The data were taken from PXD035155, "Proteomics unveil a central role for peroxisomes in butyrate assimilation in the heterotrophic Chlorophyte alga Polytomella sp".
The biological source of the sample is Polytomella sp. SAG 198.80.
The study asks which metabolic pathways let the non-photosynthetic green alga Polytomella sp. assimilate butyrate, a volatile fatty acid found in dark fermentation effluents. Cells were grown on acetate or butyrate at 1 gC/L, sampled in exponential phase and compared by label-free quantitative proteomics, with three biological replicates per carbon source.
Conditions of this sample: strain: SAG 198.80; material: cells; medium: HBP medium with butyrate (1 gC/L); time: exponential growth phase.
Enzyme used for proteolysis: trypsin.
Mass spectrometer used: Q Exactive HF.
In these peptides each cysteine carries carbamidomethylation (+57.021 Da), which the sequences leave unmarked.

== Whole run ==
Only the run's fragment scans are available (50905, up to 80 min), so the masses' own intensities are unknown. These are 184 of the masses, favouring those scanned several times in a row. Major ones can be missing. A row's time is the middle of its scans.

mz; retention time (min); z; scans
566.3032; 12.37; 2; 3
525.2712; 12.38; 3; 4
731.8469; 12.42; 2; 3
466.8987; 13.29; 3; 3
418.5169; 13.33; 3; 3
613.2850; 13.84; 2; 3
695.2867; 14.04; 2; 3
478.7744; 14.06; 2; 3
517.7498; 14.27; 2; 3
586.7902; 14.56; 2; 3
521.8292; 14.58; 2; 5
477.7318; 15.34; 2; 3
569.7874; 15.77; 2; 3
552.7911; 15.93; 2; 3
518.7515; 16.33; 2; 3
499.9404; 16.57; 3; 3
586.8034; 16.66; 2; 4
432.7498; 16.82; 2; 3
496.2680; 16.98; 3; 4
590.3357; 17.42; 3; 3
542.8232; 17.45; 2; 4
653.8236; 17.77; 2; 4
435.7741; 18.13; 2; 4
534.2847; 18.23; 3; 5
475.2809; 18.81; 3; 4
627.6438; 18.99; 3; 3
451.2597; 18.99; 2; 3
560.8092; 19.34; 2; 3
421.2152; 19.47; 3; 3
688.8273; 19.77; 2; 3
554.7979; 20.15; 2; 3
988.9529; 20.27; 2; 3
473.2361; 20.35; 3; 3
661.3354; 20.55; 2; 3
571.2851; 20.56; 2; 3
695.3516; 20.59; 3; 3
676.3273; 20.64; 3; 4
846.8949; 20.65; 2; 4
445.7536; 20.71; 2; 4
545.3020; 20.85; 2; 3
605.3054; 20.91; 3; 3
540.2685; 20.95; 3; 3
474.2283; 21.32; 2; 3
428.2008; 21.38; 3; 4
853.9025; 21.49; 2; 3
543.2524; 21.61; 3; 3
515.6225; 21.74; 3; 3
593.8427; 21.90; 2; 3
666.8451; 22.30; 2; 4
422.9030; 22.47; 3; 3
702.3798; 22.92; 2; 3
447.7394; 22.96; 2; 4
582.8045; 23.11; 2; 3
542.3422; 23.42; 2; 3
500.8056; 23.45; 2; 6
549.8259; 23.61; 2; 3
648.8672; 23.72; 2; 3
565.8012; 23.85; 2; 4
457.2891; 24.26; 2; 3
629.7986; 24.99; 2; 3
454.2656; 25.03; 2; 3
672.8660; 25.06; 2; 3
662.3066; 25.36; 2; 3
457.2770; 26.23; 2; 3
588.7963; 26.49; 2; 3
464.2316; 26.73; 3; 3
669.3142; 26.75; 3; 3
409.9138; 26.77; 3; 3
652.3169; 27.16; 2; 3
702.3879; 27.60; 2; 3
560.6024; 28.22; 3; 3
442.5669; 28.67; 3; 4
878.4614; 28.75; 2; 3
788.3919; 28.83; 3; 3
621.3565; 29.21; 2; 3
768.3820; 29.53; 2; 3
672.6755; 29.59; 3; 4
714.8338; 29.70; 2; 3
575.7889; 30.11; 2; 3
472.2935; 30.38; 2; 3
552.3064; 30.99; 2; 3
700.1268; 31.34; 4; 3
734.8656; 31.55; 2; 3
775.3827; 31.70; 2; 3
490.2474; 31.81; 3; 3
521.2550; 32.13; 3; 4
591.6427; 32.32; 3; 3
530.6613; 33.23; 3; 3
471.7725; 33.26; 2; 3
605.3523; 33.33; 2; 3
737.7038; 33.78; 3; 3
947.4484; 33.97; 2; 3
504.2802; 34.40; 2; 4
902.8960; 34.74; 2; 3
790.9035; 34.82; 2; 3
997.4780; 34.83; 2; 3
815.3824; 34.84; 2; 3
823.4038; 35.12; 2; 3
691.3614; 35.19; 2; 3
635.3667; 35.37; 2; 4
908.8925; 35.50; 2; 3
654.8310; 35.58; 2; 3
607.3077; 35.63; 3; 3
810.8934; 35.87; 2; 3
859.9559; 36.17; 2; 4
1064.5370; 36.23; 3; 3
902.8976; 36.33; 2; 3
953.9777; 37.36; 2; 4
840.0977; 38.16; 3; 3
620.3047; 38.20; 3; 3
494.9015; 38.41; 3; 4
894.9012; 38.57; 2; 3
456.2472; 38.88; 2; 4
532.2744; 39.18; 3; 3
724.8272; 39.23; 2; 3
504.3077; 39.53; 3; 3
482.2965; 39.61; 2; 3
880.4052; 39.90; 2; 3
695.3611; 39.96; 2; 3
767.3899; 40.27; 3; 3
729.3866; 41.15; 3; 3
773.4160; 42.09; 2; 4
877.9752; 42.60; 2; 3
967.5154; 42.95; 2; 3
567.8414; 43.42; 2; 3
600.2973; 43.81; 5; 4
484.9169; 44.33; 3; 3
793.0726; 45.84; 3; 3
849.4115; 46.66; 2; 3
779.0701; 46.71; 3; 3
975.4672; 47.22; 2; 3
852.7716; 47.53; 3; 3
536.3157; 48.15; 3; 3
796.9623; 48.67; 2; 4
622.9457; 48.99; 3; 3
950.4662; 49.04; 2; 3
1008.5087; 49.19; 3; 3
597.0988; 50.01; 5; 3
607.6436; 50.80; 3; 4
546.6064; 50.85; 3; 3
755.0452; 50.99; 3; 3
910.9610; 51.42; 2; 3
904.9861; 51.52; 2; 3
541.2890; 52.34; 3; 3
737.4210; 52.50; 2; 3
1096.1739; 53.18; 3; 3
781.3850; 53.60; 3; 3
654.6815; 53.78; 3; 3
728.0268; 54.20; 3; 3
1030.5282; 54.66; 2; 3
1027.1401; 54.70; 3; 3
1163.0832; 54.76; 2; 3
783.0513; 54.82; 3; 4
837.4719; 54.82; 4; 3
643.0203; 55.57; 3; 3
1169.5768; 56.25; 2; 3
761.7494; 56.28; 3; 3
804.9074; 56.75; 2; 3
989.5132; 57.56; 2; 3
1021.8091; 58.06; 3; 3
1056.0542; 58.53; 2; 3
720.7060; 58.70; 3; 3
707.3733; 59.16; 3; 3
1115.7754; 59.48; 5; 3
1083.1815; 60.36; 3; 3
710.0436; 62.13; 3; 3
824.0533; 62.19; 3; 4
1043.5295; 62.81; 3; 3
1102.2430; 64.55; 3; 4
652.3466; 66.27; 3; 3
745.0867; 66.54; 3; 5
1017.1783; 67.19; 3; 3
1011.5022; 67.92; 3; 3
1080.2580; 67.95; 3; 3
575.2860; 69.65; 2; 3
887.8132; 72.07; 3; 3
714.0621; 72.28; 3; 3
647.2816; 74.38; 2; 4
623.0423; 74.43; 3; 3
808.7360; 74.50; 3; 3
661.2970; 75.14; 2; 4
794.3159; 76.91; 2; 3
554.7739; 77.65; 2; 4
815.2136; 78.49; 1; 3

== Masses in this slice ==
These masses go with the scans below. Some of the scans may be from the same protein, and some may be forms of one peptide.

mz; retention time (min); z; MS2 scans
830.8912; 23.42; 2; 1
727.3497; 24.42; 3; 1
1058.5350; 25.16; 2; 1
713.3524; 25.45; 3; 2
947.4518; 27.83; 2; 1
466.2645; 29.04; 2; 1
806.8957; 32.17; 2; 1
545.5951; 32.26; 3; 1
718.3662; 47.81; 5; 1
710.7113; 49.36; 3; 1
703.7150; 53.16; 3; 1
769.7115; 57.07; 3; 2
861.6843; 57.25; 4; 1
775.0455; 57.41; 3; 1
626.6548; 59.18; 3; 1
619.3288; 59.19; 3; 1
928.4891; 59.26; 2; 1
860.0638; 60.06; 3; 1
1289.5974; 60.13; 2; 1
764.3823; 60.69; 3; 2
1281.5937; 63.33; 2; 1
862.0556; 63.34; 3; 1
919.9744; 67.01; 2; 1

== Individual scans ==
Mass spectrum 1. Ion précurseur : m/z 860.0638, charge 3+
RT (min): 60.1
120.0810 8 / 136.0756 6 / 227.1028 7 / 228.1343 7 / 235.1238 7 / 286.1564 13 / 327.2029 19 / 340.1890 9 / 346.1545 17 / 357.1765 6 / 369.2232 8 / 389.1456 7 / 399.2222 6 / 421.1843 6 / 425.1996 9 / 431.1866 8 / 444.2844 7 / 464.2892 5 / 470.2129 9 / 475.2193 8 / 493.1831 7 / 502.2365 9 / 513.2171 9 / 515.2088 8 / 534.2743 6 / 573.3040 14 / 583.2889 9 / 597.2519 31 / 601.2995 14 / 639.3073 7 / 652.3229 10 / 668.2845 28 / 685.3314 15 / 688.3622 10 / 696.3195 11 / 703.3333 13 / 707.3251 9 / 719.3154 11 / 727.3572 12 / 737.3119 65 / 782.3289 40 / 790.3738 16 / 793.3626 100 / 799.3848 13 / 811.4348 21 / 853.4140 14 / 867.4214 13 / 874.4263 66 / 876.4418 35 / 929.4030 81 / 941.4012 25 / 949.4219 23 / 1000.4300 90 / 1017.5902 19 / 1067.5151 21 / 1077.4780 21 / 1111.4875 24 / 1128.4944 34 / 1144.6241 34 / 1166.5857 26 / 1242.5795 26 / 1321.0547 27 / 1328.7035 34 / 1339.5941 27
Proposed sequence: LW(+15.99)DAVPFTEFDLQAFNAGDYDK - 0.40
Protein: Alpha-1,4 glucan phosphorylase (PPAR00522_LOCUS10682, A0A7S0V133, Polytomella parva), if the peptide is right
Peak identities: 1000.4300 -> y(9), 929.4030 -> y(8), 737.3119 -> int. PFTEFD, 782.3289 -> y(7), 1128.4944 -> y(10), 597.2519 -> y(5), 668.2845 -> y(6), 1339.5941 -> y(12)-NH3, 1111.4875 -> y(10)-NH3, 601.2995 -> b(5), 573.3040 -> a(5), 583.2889 -> b(5)-H2O, 425.1996 -> y(3), 502.2365 -> b(4), 120.0810 -> imm. F, 475.2193 -> int. PFTE, 431.1866 -> b(3), 389.1456 -> int. W(+15.99)DA, 357.1765 -> int. DLQ, 136.0756 -> imm. Y

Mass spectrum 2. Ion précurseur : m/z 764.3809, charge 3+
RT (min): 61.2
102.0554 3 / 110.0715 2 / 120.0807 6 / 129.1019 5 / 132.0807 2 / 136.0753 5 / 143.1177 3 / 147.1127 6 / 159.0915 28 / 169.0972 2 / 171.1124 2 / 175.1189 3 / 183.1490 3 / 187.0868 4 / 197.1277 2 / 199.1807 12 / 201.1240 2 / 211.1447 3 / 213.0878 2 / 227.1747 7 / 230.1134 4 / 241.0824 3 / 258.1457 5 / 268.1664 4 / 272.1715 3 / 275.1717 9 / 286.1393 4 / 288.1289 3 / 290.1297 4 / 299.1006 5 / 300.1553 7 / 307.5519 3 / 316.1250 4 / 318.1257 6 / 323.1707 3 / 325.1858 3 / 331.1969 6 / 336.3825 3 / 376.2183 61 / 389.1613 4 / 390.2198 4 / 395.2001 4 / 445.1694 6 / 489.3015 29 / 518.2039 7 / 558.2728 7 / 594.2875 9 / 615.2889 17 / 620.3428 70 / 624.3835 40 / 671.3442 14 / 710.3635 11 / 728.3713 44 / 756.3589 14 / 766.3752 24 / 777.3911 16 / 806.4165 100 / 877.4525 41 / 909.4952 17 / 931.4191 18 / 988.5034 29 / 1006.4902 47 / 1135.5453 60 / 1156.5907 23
Proposed sequence: LLTDVEGLEWEEAWMITQK - 0.99
Protein: Alpha-1,4 glucan phosphorylase (PPAR00522_LOCUS10682, A0A7S0V133, Polytomella parva)
Peak identities: 806.4165 -> y(6), 620.3428 -> y(5), 376.2183 -> y(3), 1135.5453 -> y(9), 1006.4902 -> y(8), 728.3713 -> b(7), 877.4525 -> y(7), 988.5034 -> y(8)-H2O, 489.3015 -> y(4), 159.0915 -> imm. W, 1156.5907 -> b(10), 199.1807 -> a(2), 710.3635 -> b(7)-H2O, 275.1717 -> y(2), 227.1747 -> b(2), 518.2039 -> int. EAWM, 300.1553 -> int. EGL, 445.1694 -> int. EWE, 147.1127 -> y(1), 318.1257 -> int. WM, 258.1457 -> y(2)-NH3, 129.1019 -> y(1)-H2O, 395.2001 -> y(6)-NH3^2, 230.1134 -> int. TQ, 290.1297 -> int. WM-CO, 389.1613 -> int. AWM, 286.1393 -> int. VEG, 102.0554 -> imm. E, 143.1177 -> int. GL-CO, 171.1124 -> int. GL

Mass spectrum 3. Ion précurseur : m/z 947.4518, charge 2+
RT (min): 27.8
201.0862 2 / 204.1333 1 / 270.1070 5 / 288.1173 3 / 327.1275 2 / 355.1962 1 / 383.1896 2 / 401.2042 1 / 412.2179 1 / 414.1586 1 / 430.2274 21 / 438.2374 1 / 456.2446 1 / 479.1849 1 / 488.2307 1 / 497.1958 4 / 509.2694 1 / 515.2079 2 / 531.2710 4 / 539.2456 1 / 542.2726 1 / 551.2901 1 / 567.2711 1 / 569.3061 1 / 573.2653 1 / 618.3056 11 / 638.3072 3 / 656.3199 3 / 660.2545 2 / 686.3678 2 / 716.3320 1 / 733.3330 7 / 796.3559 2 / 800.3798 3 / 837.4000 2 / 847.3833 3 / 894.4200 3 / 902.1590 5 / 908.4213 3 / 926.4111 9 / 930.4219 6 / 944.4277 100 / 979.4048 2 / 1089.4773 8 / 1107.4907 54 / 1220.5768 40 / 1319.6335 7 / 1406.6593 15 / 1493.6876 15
Proposed sequence: AESISSVLYPNDSTPEGK - 0.99
Protein: Alpha-1,4 glucan phosphorylase (PPAR00522_LOCUS10682, A0A7S0V133, Polytomella parva)
Peak identities: 944.4277 -> y(9), 1107.4907 -> y(10), 1220.5768 -> y(11), 430.2274 -> y(4), 1493.6876 -> y(14), 1406.6593 -> y(13), 618.3056 -> y(6), 926.4111 -> y(9)-H2O, 1089.4773 -> y(10)-H2O, 733.3330 -> y(7), 1319.6335 -> y(12), 270.1070 -> b(3)-H2O, 531.2710 -> y(5), 288.1173 -> b(3), 847.3833 -> y(8), 656.3199 -> b(7)-H2O, 515.2079 -> int. PNDST, 383.1896 -> b(4)-H2O, 201.0862 -> b(2), 327.1275 -> int. PND, 412.2179 -> y(4)-H2O, 414.1586 -> int. PNDS, 204.1333 -> y(2), 401.2042 -> b(4), 488.2307 -> b(5)

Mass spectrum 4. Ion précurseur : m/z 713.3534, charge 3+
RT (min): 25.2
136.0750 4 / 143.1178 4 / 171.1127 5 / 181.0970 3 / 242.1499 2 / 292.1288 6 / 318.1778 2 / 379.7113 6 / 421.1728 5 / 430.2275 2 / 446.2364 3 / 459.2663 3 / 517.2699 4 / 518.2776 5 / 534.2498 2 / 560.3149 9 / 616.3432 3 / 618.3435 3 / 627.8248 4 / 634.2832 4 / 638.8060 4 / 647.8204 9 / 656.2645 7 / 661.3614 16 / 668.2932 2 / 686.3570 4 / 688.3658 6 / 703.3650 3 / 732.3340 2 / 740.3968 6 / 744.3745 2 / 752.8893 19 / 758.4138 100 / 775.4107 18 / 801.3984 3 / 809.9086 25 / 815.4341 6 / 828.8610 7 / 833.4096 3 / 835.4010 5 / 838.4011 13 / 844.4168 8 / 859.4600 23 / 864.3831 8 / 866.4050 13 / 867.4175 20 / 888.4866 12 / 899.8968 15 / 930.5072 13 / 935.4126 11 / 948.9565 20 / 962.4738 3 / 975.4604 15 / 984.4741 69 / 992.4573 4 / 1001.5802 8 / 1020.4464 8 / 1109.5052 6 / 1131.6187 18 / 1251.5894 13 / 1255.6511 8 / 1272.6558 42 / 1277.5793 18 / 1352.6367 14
Proposed sequence: none found

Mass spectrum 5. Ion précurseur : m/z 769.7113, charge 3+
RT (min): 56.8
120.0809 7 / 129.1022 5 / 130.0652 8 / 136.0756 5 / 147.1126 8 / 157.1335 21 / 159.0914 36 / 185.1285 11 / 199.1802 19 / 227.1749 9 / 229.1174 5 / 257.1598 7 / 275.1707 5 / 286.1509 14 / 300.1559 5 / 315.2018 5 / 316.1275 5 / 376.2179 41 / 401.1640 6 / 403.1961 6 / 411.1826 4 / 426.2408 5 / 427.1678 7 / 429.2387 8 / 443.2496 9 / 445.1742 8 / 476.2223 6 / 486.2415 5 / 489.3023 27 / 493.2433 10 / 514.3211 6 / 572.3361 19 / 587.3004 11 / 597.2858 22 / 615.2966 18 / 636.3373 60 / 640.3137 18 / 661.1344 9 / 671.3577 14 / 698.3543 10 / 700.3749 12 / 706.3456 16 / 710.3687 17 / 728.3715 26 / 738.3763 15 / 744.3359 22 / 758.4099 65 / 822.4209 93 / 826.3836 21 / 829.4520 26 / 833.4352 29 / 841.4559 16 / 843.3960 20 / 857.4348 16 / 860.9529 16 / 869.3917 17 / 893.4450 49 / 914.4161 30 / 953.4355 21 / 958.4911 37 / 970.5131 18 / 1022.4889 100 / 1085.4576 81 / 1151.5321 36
Relative to scan 2, this peptide measures about 15.99 Da heavier. The peaks in common include scan 2's b(2), b(7), y(1), y(2), y(3) and y(4). Shifted by that mass: that scan's y(5) to 636.3373, y(6) to 822.4209, y(7) to 893.4450, y(8) to 1022.4889, y(9) to 1151.5321.
Proposed sequence: LLTDVEGLEWEEAWM(+15.99)ITQK - 0.99
Protein: Alpha-1,4 glucan phosphorylase (PPAR00522_LOCUS10682, A0A7S0V133, Polytomella parva)
Peak identities: 1022.4889 -> y(8), 822.4209 -> y(6), 636.3373 -> y(5), 893.4450 -> y(7), 376.2179 -> y(3), 958.4911 -> y(8)-CH4SO, 1151.5321 -> y(9), 159.0914 -> imm. W, 489.3023 -> y(4), 829.4520 -> y(7)-CH4SO, 728.3715 -> b(7), 199.1802 -> a(2), 572.3361 -> y(5)-CH4SO, 970.5131 -> b(9), 710.3687 -> b(7)-H2O, 841.4559 -> b(8), 671.3577 -> b(6), 227.1749 -> b(2), 443.2496 -> b(4), 445.1742 -> int. EWE, 147.1126 -> y(1), 257.1598 -> y(2)-H2O, 403.1961 -> y(6)-NH3^2, 401.1640 -> int. DVEG, 300.1559 -> int. EGL, 129.1022 -> y(1)-H2O, 275.1707 -> y(2), 229.1174 -> int. VE, 316.1275 -> int. EW

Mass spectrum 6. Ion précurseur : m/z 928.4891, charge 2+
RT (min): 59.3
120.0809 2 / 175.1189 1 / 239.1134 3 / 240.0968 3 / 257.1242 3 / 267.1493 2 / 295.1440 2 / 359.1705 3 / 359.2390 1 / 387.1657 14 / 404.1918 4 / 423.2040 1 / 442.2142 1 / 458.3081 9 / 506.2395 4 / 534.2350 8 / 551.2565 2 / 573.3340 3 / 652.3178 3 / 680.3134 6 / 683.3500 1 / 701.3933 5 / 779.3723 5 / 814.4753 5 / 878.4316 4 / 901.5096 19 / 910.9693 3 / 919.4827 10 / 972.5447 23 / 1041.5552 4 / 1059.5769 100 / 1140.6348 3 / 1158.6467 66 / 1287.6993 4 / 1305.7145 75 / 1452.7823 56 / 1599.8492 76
Proposed sequence: QQFFFVSASIQDVLAR - 0.99
Protein: Alpha-1,4 glucan phosphorylase (PPAR00522_LOCUS10682, A0A7S0V133, Polytomella parva)
Peak identities: 1059.5769 -> y(10), 1599.8492 -> y(14), 1305.7145 -> y(12), 1158.6467 -> y(11), 1452.7823 -> y(13), 972.5447 -> y(9), 901.5096 -> y(8), 387.1657 -> b(3)-NH3, 919.4827 -> p-H2O^2, 458.3081 -> y(4), 534.2350 -> b(4)-NH3, 680.3134 -> b(5)-H2O, 814.4753 -> y(7), 701.3933 -> y(6), 1287.6993 -> y(12)-H2O, 404.1918 -> b(3), 257.1242 -> b(2), 239.1134 -> b(2)-H2O, 240.0968 -> b(2)-NH3, 1140.6348 -> y(11)-H2O, 573.3340 -> y(5), 551.2565 -> b(4), 120.0809 -> imm. F, 295.1440 -> int. FF, 267.1493 -> int. FF-CO, 359.2390 -> y(3), 442.2142 -> int. FFF, 423.2040 -> int. QFF, 175.1189 -> y(1)

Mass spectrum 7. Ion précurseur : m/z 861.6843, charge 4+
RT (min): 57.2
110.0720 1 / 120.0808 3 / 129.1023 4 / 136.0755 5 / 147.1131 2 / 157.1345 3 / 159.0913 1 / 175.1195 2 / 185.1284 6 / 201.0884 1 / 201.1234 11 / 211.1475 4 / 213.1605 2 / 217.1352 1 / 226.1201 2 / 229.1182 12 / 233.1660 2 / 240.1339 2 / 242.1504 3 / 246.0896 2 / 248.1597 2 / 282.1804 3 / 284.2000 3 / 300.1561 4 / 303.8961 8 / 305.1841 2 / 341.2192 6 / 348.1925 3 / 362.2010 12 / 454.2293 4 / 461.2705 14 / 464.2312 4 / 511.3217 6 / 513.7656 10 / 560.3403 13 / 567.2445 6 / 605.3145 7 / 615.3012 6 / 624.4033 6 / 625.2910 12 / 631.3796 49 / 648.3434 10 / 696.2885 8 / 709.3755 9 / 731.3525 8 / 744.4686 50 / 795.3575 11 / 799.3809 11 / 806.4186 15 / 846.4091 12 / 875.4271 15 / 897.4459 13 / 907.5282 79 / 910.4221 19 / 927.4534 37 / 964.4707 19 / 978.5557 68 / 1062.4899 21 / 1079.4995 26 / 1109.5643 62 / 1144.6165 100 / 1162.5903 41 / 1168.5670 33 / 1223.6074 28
Proposed sequence: VEAM(+15.99)SIIHPNPWNKDEMLVNMAYLAVVGGTK - 0.80 / VEAMSIIHPNPWNKDEM(+15.99)LVNMAYLAVVGGTK - 0.05
The peaks do not settle the modification site.
Protein: Alpha-1,4 glucan phosphorylase (PPAR00522_LOCUS10682, A0A7S0V133, Polytomella parva)
Peak identities (best match): 907.5282 -> y(9), 978.5557 -> y(10), 744.4686 -> y(8), 631.3796 -> y(7), 461.2705 -> y(5), 560.3403 -> y(6), 897.4459 -> b(8), 362.2010 -> y(4), 229.1182 -> b(2), 846.4091 -> b(22)^3, 201.1234 -> a(2), 136.0755 -> imm. Y, 300.1561 -> b(3), 129.1023 -> y(1)-H2O, 348.1925 -> int. AYL, 248.1597 -> y(2), 305.1841 -> y(3), 147.1131 -> y(1), 110.0720 -> imm. H, 159.0913 -> imm. W

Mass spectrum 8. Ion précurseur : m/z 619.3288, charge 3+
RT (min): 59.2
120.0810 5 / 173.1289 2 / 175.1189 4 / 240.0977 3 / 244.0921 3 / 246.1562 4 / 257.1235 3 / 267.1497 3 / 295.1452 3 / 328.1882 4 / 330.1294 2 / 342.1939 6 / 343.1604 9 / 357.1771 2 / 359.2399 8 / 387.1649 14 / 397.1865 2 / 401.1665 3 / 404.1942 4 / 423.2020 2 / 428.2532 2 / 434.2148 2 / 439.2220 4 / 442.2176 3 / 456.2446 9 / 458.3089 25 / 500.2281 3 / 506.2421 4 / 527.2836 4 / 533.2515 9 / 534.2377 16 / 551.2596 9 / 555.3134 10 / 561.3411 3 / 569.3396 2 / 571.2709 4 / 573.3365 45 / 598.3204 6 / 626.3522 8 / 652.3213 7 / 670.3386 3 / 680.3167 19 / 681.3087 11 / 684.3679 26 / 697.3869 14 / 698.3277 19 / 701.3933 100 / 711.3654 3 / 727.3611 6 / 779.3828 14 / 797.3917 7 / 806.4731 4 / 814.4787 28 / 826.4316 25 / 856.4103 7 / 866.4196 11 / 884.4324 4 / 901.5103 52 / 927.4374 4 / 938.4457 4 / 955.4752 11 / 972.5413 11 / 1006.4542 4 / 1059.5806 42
The same neutral mass as scan 6, in a different charge state and at about the same time. Recurring here: that scan's y(3), y(4), y(5), y(6), y(7), y(8), y(9) and y(10).
Proposed sequence: QQFFFVSASIQDVLAR - 0.99
Protein: Alpha-1,4 glucan phosphorylase (PPAR00522_LOCUS10682, A0A7S0V133, Polytomella parva)
Peak identities: 701.3933 -> y(6), 901.5103 -> y(8), 573.3365 -> y(5), 1059.5806 -> y(10), 814.4787 -> y(7), 684.3679 -> y(6)-NH3, 458.3089 -> y(4), 698.3277 -> b(5), 680.3167 -> b(5)-H2O, 534.2377 -> b(4)-NH3, 387.1649 -> b(3)-NH3, 779.3828 -> b(6)-H2O, 972.5413 -> y(9), 955.4752 -> b(8), 681.3087 -> b(5)-NH3, 866.4196 -> b(7)-H2O, 533.2515 -> b(4)-H2O, 456.2446 -> int. IQDV, 551.2596 -> b(4), 343.1604 -> int. QDV, 359.2399 -> y(3), 797.3917 -> b(6), 342.1939 -> y(6)-H2O^2, 120.0810 -> imm. F, 938.4457 -> b(8)-NH3, 884.4324 -> b(7), 246.1562 -> y(2), 328.1882 -> int. DVL, 175.1189 -> y(1), 404.1942 -> b(3), 244.0921 -> int. QD, 670.3386 -> a(5), 240.0977 -> b(2)-NH3, 267.1497 -> int. FF-CO, 257.1235 -> b(2), 295.1452 -> int. FF, 357.1771 -> int. IQD, 423.2020 -> int. QFF

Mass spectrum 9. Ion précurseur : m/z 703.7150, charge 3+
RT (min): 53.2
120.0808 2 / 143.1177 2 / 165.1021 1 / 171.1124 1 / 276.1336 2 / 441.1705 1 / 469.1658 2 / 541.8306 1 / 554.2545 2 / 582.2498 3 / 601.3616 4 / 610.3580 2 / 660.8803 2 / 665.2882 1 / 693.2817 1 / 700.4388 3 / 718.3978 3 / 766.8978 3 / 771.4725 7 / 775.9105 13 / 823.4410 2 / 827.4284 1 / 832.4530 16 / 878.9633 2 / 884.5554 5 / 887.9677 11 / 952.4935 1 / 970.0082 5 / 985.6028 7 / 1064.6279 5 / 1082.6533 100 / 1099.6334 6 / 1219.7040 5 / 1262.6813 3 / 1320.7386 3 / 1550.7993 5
Proposed sequence: AVFQLN(+0.98)DTHPTIAVAELLR - 0.99
Protein: Alpha-1,4 glucan phosphorylase (PPAR00522_LOCUS10682, A0A7S0V133, Polytomella parva)
Peak identities: 1082.6533 -> y(10), 832.4530 -> y(15)^2, 775.9105 -> y(14)^2, 887.9677 -> y(16)-NH3^2, 771.4725 -> y(7), 985.6028 -> y(9), 970.0082 -> y(17)^2, 884.5554 -> y(8), 1550.7993 -> y(14), 1064.6279 -> y(10)-H2O, 1219.7040 -> y(11), 601.3616 -> y(5), 1320.7386 -> y(12), 718.3978 -> y(13)^2, 700.4388 -> y(6), 766.8978 -> y(14)-H2O^2, 120.0808 -> imm. F, 276.1336 -> int. FQ, 554.2545 -> b(10)-NH3^2, 823.4410 -> y(15)-H2O^2, 469.1658 -> int. N(+0.98)DTH, 660.8803 -> y(12)^2, 610.3580 -> y(11)^2, 143.1177 -> a(2), 541.8306 -> y(10)^2, 171.1124 -> b(2)

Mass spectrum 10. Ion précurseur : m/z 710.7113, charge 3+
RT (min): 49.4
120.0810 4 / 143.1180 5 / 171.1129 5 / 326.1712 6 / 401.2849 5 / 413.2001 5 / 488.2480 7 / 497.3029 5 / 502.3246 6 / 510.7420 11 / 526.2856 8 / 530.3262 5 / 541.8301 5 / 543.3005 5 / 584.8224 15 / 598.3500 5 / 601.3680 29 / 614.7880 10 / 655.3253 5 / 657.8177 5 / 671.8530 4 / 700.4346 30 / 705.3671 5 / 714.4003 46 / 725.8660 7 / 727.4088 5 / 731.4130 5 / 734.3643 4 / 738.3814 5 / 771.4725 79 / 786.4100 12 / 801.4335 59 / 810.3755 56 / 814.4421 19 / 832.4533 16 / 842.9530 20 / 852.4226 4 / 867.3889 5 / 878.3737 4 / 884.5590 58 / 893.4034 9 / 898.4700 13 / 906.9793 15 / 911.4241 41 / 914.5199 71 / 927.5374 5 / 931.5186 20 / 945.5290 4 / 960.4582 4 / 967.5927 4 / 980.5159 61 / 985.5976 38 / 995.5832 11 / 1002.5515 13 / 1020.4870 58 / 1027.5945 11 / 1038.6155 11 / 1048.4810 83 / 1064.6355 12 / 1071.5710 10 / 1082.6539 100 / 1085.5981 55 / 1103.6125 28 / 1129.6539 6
Compared with scan 9, this peptide measures about 20.99 Da heavier. Recurring here: that scan's b(2), y(5), y(6), y(7), y(8), y(9), y(10) and y(10)^2. Moved by the same mass, divided by the ion's charge: scan 9's y(14)^2 to 786.4100, y(15)^2 to 842.9530, y(17)^2 to 980.5159.
Proposed sequence: AVFQLNDTHPTIAVAELLR plus a sodium ion in place of a proton (+21.982 Da), site not determined - 0.90
Protein: Alpha-1,4 glucan phosphorylase (PPAR00522_LOCUS10682, A0A7S0V133, Polytomella parva)
Peak identities: 1082.6539 -> y(10), 1048.4810 -> b(9), 771.4725 -> y(7), 980.5159 -> y(17)^2, 884.5590 -> y(8), 1020.4870 -> a(9), 810.3755 -> b(7), 911.4241 -> b(8), 985.5976 -> y(9), 700.4346 -> y(6), 601.3680 -> y(5), 842.9530 -> y(15)^2, 906.9793 -> y(16)^2, 898.4700 -> y(16)-NH3^2, 786.4100 -> y(14)^2, 1064.6355 -> y(10)-H2O, 614.7880 -> b(11)-H2O^2, 893.4034 -> b(8)-H2O, 401.2849 -> y(3), 541.8301 -> y(10)^2, 143.1180 -> a(2), 171.1129 -> b(2), 530.3262 -> y(4), 120.0810 -> imm. F, 967.5927 -> y(9)-H2O

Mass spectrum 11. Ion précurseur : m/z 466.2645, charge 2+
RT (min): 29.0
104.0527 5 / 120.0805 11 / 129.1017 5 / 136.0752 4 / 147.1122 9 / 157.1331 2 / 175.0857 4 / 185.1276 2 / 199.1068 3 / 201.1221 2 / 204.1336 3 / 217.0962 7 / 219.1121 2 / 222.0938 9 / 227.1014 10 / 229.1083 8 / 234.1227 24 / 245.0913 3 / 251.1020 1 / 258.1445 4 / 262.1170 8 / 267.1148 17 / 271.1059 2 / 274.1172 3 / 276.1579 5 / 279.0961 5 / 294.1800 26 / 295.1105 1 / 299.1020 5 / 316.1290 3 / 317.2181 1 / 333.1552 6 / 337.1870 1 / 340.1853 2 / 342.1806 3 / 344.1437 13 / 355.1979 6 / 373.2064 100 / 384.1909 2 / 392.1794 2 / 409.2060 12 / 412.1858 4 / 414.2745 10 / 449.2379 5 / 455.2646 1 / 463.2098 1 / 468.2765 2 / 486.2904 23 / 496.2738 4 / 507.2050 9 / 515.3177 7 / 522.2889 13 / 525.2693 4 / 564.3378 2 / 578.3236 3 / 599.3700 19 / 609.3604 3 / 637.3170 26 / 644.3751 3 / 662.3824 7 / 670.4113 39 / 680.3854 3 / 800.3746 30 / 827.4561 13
Proposed sequence: NFALLPEK - 0.99
Protein: Alpha-1,4 glucan phosphorylase (PPAR00522_LOCUS10682, A0A7S0V133, Polytomella parva)
Peak identities: 373.2064 -> y(3), 670.4113 -> y(6), 234.1227 -> a(2), 486.2904 -> y(4), 599.3700 -> y(5), 120.0805 -> imm. F, 227.1014 -> int. PE, 147.1122 -> y(1), 262.1170 -> b(2), 333.1552 -> b(3), 355.1979 -> y(3)-H2O, 129.1017 -> y(1)-H2O, 276.1579 -> y(2), 258.1445 -> y(2)-H2O, 199.1068 -> int. PE-CO, 245.0913 -> b(2)-NH3, 316.1290 -> b(3)-NH3, 468.2765 -> y(4)-H2O, 185.1276 -> int. AL, 340.1853 -> int. LPE, 219.1121 -> int. FA, 157.1331 -> int. AL-CO

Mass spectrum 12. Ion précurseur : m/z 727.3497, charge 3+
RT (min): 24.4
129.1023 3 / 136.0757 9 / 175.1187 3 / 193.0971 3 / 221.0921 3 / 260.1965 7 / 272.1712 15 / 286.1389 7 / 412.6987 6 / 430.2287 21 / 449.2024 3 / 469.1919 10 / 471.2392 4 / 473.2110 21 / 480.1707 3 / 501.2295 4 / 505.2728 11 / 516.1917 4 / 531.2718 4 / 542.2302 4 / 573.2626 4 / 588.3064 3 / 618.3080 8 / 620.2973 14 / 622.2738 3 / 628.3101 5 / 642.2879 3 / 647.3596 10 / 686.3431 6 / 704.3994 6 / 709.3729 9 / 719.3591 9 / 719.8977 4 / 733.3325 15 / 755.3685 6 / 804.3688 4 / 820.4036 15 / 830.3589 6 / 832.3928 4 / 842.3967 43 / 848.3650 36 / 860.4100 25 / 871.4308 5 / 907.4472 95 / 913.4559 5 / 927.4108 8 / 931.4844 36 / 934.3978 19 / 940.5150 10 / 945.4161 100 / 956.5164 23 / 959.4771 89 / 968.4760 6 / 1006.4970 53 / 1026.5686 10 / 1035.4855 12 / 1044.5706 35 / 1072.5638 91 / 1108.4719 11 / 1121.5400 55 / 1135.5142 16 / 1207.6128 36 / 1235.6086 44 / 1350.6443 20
Against scan 3, the neutral mass is about 286.14 Da heavier. Recurring here: that scan's y(4), y(5), y(6) and y(7).
Proposed sequence: ERAESISSVLYPN(+0.98)DSTPEGK - 0.99
Protein: Alpha-1,4 glucan phosphorylase (PPAR00522_LOCUS10682, A0A7S0V133, Polytomella parva)
Peak identities: 945.4161 -> y(9), 1072.5638 -> b(10), 959.4771 -> b(9), 1235.6086 -> b(11), 842.3967 -> b(8)-H2O, 931.4844 -> a(9), 848.3650 -> y(8), 1044.5706 -> a(10), 860.4100 -> b(8), 473.2110 -> y(9)^2, 430.2287 -> y(4), 733.3325 -> y(7), 1108.4719 -> y(10), 136.0757 -> imm. Y, 927.4108 -> y(9)-H2O, 618.3080 -> y(6), 286.1389 -> int. STP, 686.3431 -> b(6), 755.3685 -> b(7)-H2O, 830.3589 -> y(8)-H2O, 573.2626 -> b(5), 531.2718 -> y(5), 471.2392 -> b(9)-H2O^2, 516.1917 -> int. PN(+0.98)DST, 129.1023 -> y(1)-H2O

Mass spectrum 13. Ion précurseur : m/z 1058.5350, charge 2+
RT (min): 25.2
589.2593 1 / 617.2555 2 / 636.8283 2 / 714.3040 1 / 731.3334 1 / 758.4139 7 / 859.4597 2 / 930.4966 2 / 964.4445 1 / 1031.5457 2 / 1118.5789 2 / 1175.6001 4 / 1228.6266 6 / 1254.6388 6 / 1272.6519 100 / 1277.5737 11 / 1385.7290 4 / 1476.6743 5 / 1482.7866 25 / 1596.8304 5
Proposed sequence: AVAYDNPIPGSTATPTTGNLR - 0.99
Protein: Alpha-1,4 glucan phosphorylase (PPAR00522_LOCUS10682, A0A7S0V133, Polytomella parva)
Peak identities: 1272.6519 -> y(13), 1482.7866 -> y(15), 758.4139 -> y(7), 1254.6388 -> y(13)-H2O, 1596.8304 -> y(16), 1385.7290 -> y(14), 1175.6001 -> y(12), 1031.5457 -> y(10), 859.4597 -> y(8), 930.4966 -> y(9), 1118.5789 -> y(11), 617.2555 -> b(6)-NH3, 636.8283 -> y(13)^2, 714.3040 -> b(7)-NH3, 731.3334 -> b(7)

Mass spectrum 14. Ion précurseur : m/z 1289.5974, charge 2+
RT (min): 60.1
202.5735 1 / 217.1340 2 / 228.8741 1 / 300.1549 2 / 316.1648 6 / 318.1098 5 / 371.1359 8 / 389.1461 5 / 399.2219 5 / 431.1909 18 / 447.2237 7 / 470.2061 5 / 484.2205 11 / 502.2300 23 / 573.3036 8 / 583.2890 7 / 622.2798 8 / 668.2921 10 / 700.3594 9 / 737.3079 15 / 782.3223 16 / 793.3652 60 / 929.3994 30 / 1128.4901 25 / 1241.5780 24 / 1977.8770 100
Proposed sequence: LW(+15.99)DAVPFTEFDLQAFNAGDYDK - 0.40
Protein: Alpha-1,4 glucan phosphorylase (PPAR00522_LOCUS10682, A0A7S0V133, Polytomella parva), if the peptide is right
Peak identities: 1977.8770 -> y(17), 929.3994 -> y(8), 1128.4901 -> y(10), 1241.5780 -> y(11), 502.2300 -> b(4), 431.1909 -> b(3), 782.3223 -> y(7), 737.3079 -> int. PFTEFD, 484.2205 -> b(4)-H2O, 668.2921 -> y(6), 583.2890 -> b(5)-H2O, 316.1648 -> b(2), 389.1461 -> int. W(+15.99)DA, 318.1098 -> int. W(+15.99)D

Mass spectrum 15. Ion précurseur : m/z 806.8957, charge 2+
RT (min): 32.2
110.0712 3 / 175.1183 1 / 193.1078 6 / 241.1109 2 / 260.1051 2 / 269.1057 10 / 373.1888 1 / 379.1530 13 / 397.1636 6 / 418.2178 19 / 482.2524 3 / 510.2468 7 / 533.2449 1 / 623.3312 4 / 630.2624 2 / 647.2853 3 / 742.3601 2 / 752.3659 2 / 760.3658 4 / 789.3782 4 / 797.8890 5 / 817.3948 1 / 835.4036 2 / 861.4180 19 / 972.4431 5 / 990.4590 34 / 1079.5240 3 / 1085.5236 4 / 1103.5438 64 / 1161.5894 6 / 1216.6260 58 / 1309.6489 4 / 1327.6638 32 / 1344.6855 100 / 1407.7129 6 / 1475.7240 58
Proposed sequence: HMQIIETINDGWR - 0.99
Protein: Alpha-1,4 glucan phosphorylase (PPAR00522_LOCUS10682, A0A7S0V133, Polytomella parva)
Peak identities: 1344.6855 -> y(11), 1103.5438 -> y(9), 1475.7240 -> y(12), 1216.6260 -> y(10), 990.4590 -> y(8), 1327.6638 -> y(11)-NH3, 418.2178 -> y(3), 861.4180 -> y(7), 379.1530 -> b(3)-H2O, 269.1057 -> b(2), 510.2468 -> b(4), 397.1636 -> b(3), 797.8890 -> p-H2O^2, 972.4431 -> y(8)-H2O, 1085.5236 -> y(9)-H2O, 760.3658 -> y(6), 623.3312 -> b(5), 647.2853 -> y(5), 110.0712 -> imm. H, 482.2524 -> a(4), 752.3659 -> b(6), 241.1109 -> a(2), 835.4036 -> b(7)-H2O, 742.3601 -> y(6)-H2O, 630.2624 -> y(5)-NH3, 260.1051 -> int. MQ, 175.1183 -> y(1), 533.2449 -> y(4), 373.1888 -> int. MQI

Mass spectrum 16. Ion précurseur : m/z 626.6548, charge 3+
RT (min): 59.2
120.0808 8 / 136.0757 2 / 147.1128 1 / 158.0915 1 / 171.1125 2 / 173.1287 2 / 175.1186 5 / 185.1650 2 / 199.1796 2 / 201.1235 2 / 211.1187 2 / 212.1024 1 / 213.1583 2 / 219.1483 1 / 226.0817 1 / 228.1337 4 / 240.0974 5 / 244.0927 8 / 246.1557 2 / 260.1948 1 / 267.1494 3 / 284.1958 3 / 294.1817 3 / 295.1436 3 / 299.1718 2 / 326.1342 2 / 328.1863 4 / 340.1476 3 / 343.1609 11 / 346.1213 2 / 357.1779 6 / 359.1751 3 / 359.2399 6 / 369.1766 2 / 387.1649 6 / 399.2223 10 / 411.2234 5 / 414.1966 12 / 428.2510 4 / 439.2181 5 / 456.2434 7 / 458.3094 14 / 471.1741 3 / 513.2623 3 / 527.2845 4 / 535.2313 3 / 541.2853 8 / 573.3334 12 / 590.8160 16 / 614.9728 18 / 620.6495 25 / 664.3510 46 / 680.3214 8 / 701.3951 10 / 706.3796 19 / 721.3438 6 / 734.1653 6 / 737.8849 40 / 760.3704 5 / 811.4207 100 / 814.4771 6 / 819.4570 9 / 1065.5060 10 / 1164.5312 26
Proposed sequence: no peptide assigned

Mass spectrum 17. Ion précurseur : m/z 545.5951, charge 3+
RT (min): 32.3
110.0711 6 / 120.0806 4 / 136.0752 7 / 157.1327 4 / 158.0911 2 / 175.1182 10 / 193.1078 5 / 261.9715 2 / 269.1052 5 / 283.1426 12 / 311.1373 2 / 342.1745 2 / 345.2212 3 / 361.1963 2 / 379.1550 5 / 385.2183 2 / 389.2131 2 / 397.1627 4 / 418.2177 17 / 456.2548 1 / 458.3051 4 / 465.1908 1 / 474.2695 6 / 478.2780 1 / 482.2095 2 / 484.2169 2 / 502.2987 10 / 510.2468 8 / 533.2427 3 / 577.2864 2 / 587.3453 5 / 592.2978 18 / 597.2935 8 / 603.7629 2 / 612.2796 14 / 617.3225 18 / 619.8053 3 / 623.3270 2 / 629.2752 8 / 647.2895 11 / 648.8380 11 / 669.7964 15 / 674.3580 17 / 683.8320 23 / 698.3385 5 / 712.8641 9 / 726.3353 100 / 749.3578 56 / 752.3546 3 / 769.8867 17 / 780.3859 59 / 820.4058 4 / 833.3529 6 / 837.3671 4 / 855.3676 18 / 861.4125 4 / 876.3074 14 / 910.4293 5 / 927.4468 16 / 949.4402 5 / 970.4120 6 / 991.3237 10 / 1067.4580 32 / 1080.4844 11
Compared with scan 15, this peptide measures about 21.99 Da heavier. The peaks in common include that scan's b(3), b(4), b(5), y(1), y(3), y(4), y(5) and y(7).
Proposed sequence: HMQIIETINDGWR plus a sodium ion in place of a proton (+21.982 Da), site not determined - 0.90
Protein: Alpha-1,4 glucan phosphorylase (PPAR00522_LOCUS10682, A0A7S0V133, Polytomella parva)
Peak identities: 749.3578 -> y(12)^2, 683.8320 -> y(11)^2, 418.2177 -> y(3), 647.2895 -> y(5), 175.1182 -> y(1), 510.2468 -> b(4), 629.2752 -> y(5)-H2O, 110.0711 -> imm. H, 269.1052 -> b(2), 379.1550 -> b(3)-H2O, 397.1627 -> b(3), 861.4125 -> y(7), 533.2427 -> y(4), 619.8053 -> y(10)^2, 623.3270 -> b(5), 158.0911 -> y(1)-NH3, 361.1963 -> y(2)

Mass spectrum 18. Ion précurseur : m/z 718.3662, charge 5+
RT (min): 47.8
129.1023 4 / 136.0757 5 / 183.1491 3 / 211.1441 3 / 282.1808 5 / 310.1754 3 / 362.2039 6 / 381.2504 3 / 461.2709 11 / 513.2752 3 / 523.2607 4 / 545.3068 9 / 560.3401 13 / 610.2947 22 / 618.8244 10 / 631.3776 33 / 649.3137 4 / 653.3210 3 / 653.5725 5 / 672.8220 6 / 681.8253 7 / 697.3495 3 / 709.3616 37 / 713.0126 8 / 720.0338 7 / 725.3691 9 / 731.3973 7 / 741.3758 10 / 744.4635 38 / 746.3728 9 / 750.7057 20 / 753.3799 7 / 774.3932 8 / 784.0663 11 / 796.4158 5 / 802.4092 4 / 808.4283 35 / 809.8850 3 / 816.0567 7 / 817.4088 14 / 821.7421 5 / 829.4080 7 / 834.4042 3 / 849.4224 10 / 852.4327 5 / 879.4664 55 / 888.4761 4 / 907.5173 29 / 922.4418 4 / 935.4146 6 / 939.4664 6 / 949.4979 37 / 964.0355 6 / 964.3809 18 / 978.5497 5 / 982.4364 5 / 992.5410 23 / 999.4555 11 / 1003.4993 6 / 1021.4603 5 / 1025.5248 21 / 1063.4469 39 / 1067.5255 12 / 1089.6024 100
Proposed sequence: KVEAM(+15.99)SIIHPNPWNKDEMLVNM(+15.99)AYLAVVGGTK - 0.60 / KVEAM(+15.99)SIIHPNPWNKDEM(+15.99)LVNMAYLAVVGGTK - 0.30
The peaks do not settle the modification site.
Protein: Alpha-1,4 glucan phosphorylase (PPAR00522_LOCUS10682, A0A7S0V133, Polytomella parva)
Peak identities (best match): 744.4635 -> y(8), 631.3776 -> y(7), 907.5173 -> y(9), 750.7057 -> b(19)^3, 817.4088 -> b(14)^2, 560.3401 -> y(6), 461.2709 -> y(5), 618.8244 -> b(11)^2, 713.0126 -> b(18)^3, 362.2039 -> y(4), 1003.4993 -> b(17)^2, 821.7421 -> b(21)^3, 978.5497 -> y(10), 136.0757 -> imm. Y, 888.4761 -> b(8), 129.1023 -> y(1)-H2O, 513.2752 -> b(9)^2, 211.1441 -> b(2)-NH3

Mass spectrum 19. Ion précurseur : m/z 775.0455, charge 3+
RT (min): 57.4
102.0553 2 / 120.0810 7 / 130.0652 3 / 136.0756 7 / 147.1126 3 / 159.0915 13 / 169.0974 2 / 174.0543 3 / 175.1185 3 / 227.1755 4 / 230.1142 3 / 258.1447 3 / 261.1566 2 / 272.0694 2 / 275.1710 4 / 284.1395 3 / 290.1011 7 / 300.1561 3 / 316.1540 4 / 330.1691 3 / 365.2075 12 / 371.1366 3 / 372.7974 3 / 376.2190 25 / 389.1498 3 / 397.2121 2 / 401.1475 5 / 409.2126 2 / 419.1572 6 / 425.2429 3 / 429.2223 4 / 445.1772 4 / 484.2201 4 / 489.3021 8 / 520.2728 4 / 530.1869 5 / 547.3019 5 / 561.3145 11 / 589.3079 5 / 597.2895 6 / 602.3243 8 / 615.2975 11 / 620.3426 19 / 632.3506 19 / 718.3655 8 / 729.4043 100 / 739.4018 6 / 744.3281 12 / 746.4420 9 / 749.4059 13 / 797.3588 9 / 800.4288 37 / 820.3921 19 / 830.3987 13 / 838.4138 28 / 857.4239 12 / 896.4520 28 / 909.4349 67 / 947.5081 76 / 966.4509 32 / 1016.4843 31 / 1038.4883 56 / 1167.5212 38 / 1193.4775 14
Against scan 2, the neutral mass is about 31.99 Da heavier. The peaks in common include that scan's b(2), y(1), y(2), y(3), y(4) and y(5). Moved by the same mass: scan 2's y(6) to 838.4138, y(8) to 1038.4883, y(9) to 1167.5212.
Proposed sequence: LLTDVEGLEWEEAW(+31.99)MITQK - 0.90
Protein: Alpha-1,4 glucan phosphorylase (PPAR00522_LOCUS10682, A0A7S0V133, Polytomella parva)
Peak identities: 1038.4883 -> y(8), 1167.5212 -> y(9), 838.4138 -> y(6), 376.2190 -> y(3), 620.3426 -> y(5), 820.3921 -> y(6)-H2O, 159.0915 -> imm. W, 489.3021 -> y(4), 419.1572 -> int. EAW(+31.99), 401.1475 -> int. EAW(+31.99)-H2O, 275.1710 -> y(2), 227.1755 -> b(2), 300.1561 -> int. EGL, 258.1447 -> y(2)-NH3, 147.1126 -> y(1), 425.2429 -> b(4)-H2O, 102.0553 -> imm. E

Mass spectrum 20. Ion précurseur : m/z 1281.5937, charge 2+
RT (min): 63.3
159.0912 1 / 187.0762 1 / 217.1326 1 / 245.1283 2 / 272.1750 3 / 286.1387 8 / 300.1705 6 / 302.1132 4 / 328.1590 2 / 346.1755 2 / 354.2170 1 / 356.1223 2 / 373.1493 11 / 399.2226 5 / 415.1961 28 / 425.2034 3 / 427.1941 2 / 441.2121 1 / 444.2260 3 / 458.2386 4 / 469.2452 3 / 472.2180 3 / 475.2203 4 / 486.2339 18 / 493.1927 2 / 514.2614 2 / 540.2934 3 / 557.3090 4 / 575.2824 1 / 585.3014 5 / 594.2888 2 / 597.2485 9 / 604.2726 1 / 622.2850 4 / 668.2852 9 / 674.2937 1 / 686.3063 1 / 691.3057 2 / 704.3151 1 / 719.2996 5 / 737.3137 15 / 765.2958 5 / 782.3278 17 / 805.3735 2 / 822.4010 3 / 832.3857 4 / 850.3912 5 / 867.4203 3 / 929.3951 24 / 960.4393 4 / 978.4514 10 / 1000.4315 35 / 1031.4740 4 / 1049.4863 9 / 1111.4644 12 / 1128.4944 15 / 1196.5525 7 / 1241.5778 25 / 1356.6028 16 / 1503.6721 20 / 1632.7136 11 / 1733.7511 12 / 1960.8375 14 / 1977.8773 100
Proposed sequence: LWDAVPFTEFDLQAFNAGDYDK - 0.99
Protein: Alpha-1,4 glucan phosphorylase (PPAR00522_LOCUS10682, A0A7S0V133, Polytomella parva)
Peak identities: 1977.8773 -> y(17), 1000.4315 -> y(9), 415.1961 -> b(3), 1241.5778 -> y(11), 929.3951 -> y(8), 1503.6721 -> y(13), 486.2339 -> b(4), 782.3278 -> y(7), 1356.6028 -> y(12), 737.3137 -> int. PFTEFD, 1128.4944 -> y(10), 1960.8375 -> y(17)-NH3, 1111.4644 -> y(10)-NH3, 1733.7511 -> y(15), 373.1493 -> int. WDA, 1632.7136 -> y(14), 597.2485 -> y(5), 668.2852 -> y(6), 286.1387 -> int. DAV, 300.1705 -> b(2), 585.3014 -> b(5), 765.2958 -> y(7)-NH3, 622.2850 -> int. PFTEF, 475.2203 -> int. PFTE, 557.3090 -> a(5), 458.2386 -> a(4), 302.1132 -> int. WD, 472.2180 -> int. WDAV, 272.1750 -> a(2), 425.2034 -> y(3), 346.1755 -> int. PFT, 493.1927 -> int. TEFD, 245.1283 -> int. PF, 159.0912 -> imm. W, 217.1326 -> int. PF-CO

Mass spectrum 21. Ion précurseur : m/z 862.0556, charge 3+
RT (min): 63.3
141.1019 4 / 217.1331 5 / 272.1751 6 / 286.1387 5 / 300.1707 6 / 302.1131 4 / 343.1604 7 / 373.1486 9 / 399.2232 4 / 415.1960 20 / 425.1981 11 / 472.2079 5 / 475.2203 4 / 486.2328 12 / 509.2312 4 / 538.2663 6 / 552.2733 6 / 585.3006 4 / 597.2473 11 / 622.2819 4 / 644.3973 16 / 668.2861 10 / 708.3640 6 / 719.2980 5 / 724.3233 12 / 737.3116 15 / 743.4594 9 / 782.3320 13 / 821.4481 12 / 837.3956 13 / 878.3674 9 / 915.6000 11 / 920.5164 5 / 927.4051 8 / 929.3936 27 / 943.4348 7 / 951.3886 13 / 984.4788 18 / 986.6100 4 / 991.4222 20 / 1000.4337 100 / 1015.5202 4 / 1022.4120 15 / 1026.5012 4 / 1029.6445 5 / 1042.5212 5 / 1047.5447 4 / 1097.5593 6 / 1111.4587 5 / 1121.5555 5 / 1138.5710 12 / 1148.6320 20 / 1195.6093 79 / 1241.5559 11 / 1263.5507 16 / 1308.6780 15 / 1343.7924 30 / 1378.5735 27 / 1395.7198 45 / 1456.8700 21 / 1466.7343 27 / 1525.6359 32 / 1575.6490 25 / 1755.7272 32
Compared with scan 20, the neutral mass is about 21.97 Da heavier. Recurring here: scan 20's b(5), y(3), y(5), y(6), y(7), y(8), y(9) and y(11). Moved by the same mass: that scan's y(12) to 1378.5735, y(13) to 1525.6359, y(15) to 1755.7272.
Proposed sequence: LWDAVPFTEFDLQAFNAGDYDK, carrying a sodium ion in place of a proton (+21.982 Da) at an undetermined site - 0.90
Protein: Alpha-1,4 glucan phosphorylase (PPAR00522_LOCUS10682, A0A7S0V133, Polytomella parva)
Peak identities: 1000.4337 -> y(9), 1755.7272 -> y(15), 1525.6359 -> y(13), 1378.5735 -> y(12), 929.3936 -> y(8), 991.4222 -> y(17)-H2O^2, 415.1960 -> b(3), 782.3320 -> y(7), 486.2328 -> b(4), 1241.5559 -> y(11), 425.1981 -> y(3), 597.2473 -> y(5), 668.2861 -> y(6), 878.3674 -> y(15)^2, 373.1486 -> int. WDA, 300.1707 -> b(2), 272.1751 -> a(2), 286.1387 -> int. DAV, 1111.4587 -> y(10)-NH3, 622.2819 -> int. PFTEF, 585.3006 -> b(5)

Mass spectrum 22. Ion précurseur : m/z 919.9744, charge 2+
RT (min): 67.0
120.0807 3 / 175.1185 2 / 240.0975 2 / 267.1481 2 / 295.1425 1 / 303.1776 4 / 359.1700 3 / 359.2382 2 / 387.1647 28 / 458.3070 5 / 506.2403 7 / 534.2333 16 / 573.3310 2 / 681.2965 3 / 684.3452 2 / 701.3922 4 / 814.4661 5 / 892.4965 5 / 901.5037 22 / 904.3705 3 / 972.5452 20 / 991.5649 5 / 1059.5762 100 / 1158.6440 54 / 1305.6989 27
Relative to scan 6, the neutral mass is about 17.03 Da lighter. The peaks in common include that scan's y(3), y(4), y(5), y(6), y(8), y(9), y(10) and y(11). Moved by the same mass: scan 6's b(2) to 240.0975, b(3) to 387.1647, b(4) to 534.2333.
Proposed sequence: (-17.03)-QQFFFVSASIQDVLAR - 0.99
Protein: Alpha-1,4 glucan phosphorylase (PPAR00522_LOCUS10682, A0A7S0V133, Polytomella parva)
Peak identities: 1059.5762 -> y(10), 1158.6440 -> y(11), 387.1647 -> b(3), 901.5037 -> y(8), 972.5452 -> y(9), 534.2333 -> b(4), 506.2403 -> a(4), 458.3070 -> y(4), 701.3922 -> y(6), 359.1700 -> a(3), 120.0807 -> imm. F, 681.2965 -> b(5), 267.1481 -> int. FF-CO, 175.1185 -> y(1), 240.0975 -> b(2), 573.3310 -> y(5), 359.2382 -> y(3), 295.1425 -> int. FF

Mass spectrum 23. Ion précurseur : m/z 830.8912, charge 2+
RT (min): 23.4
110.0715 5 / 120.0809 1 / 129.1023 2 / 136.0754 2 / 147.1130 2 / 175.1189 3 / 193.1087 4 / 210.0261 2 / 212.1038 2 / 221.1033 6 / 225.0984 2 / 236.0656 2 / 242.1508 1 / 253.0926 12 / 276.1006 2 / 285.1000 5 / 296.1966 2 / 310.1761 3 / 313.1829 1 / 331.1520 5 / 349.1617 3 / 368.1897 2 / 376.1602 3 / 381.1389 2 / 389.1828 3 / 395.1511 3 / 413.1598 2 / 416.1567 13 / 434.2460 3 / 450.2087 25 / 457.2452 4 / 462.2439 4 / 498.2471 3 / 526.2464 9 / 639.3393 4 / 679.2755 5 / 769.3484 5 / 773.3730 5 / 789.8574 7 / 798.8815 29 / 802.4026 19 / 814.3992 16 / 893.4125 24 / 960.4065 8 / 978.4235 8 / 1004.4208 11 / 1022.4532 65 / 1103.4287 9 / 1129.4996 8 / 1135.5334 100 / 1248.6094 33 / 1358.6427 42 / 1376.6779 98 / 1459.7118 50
Proposed sequence: HM(+15.99)QIIETINDGW(+31.99)R - 0.90
Protein: Alpha-1,4 glucan phosphorylase (PPAR00522_LOCUS10682, A0A7S0V133, Polytomella parva)
Peak identities: 1135.5334 -> y(9), 1376.6779 -> y(11), 1022.4532 -> y(8), 1459.7118 -> y(12)-CH4SO, 1248.6094 -> y(10), 450.2087 -> y(3), 893.4125 -> y(7), 526.2464 -> b(4), 221.1033 -> b(2)-CH4SO, 285.1000 -> b(2), 679.2755 -> y(5), 110.0715 -> imm. H, 462.2439 -> b(4)-CH4SO, 498.2471 -> a(4), 376.1602 -> y(2)-NH3, 389.1828 -> int. M(+15.99)QI, 349.1617 -> b(3)-CH4SO, 175.1189 -> y(1), 395.1511 -> b(3)-H2O, 413.1598 -> b(3), 276.1006 -> int. M(+15.99)Q, 242.1508 -> int. QI

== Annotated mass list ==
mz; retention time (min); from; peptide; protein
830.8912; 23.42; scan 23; HM(+15.99)QIIETINDGW(+31.99)R; Alpha-1,4 glucan phosphorylase (A0A7S0V133)
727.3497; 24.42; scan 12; ERAESISSVLYPN(+0.98)DSTPEGK; Alpha-1,4 glucan phosphorylase (A0A7S0V133)
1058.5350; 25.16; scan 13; AVAYDNPIPGSTATPTTGNLR; Alpha-1,4 glucan phosphorylase (A0A7S0V133)
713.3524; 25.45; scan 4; no label; -
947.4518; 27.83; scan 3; AESISSVLYPNDSTPEGK; Alpha-1,4 glucan phosphorylase (A0A7S0V133)
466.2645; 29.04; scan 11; NFALLPEK; Alpha-1,4 glucan phosphorylase (A0A7S0V133)
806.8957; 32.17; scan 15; HMQIIETINDGWR; Alpha-1,4 glucan phosphorylase (A0A7S0V133)
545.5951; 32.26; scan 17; HMQIIETINDGWR with a sodium ion in place of a proton (+21.982 Da) (unlocalised); Alpha-1,4 glucan phosphorylase (A0A7S0V133)
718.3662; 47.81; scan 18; KVEAM(+15.99)SIIHPNPWNKDEMLVNM(+15.99)AYLAVVGGTK (site uncertain); Alpha-1,4 glucan phosphorylase (A0A7S0V133)
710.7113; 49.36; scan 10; AVFQLNDTHPTIAVAELLR and a sodium ion in place of a proton (+21.982 Da), position not fixed by the fragments; Alpha-1,4 glucan phosphorylase (A0A7S0V133)
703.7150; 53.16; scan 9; AVFQLN(+0.98)DTHPTIAVAELLR; Alpha-1,4 glucan phosphorylase (A0A7S0V133)
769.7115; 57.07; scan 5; LLTDVEGLEWEEAWM(+15.99)ITQK; Alpha-1,4 glucan phosphorylase (A0A7S0V133)
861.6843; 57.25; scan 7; VEAM(+15.99)SIIHPNPWNKDEMLVNMAYLAVVGGTK (site uncertain); Alpha-1,4 glucan phosphorylase (A0A7S0V133)
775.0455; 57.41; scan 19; LLTDVEGLEWEEAW(+31.99)MITQK; Alpha-1,4 glucan phosphorylase (A0A7S0V133)
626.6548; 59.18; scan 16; no label; -
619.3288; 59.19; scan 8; QQFFFVSASIQDVLAR; Alpha-1,4 glucan phosphorylase (A0A7S0V133)
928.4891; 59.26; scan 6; QQFFFVSASIQDVLAR; Alpha-1,4 glucan phosphorylase (A0A7S0V133)
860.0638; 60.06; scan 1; LW(+15.99)DAVPFTEFDLQAFNAGDYDK (only a guess); Alpha-1,4 glucan phosphorylase (A0A7S0V133), if the peptide is right
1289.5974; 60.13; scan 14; LW(+15.99)DAVPFTEFDLQAFNAGDYDK (only a guess); Alpha-1,4 glucan phosphorylase (A0A7S0V133), if the peptide is right
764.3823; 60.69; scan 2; LLTDVEGLEWEEAWMITQK; Alpha-1,4 glucan phosphorylase (A0A7S0V133)
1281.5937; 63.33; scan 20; LWDAVPFTEFDLQAFNAGDYDK; Alpha-1,4 glucan phosphorylase (A0A7S0V133)
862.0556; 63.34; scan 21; LWDAVPFTEFDLQAFNAGDYDK + a sodium ion in place of a proton (+21.982 Da) (site open); Alpha-1,4 glucan phosphorylase (A0A7S0V133)
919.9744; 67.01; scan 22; (-17.03)-QQFFFVSASIQDVLAR; Alpha-1,4 glucan phosphorylase (A0A7S0V133)

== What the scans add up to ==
- Scans 2, 3, 5, 6, 7, 8, 9, 10, 11, 12, 13, 15, 17, 18, 19, 20, 21, 22 and 23: 11 peptides of Alpha-1,4 glucan phosphorylase (PPAR00522_LOCUS10682, A0A7S0V133, Polytomella parva). These scans cover residues 262-304, 310-329, 335-350, 358-403, 432-444 and 463-494 of its 879 residues. Scans 1 and 14 may belong here too.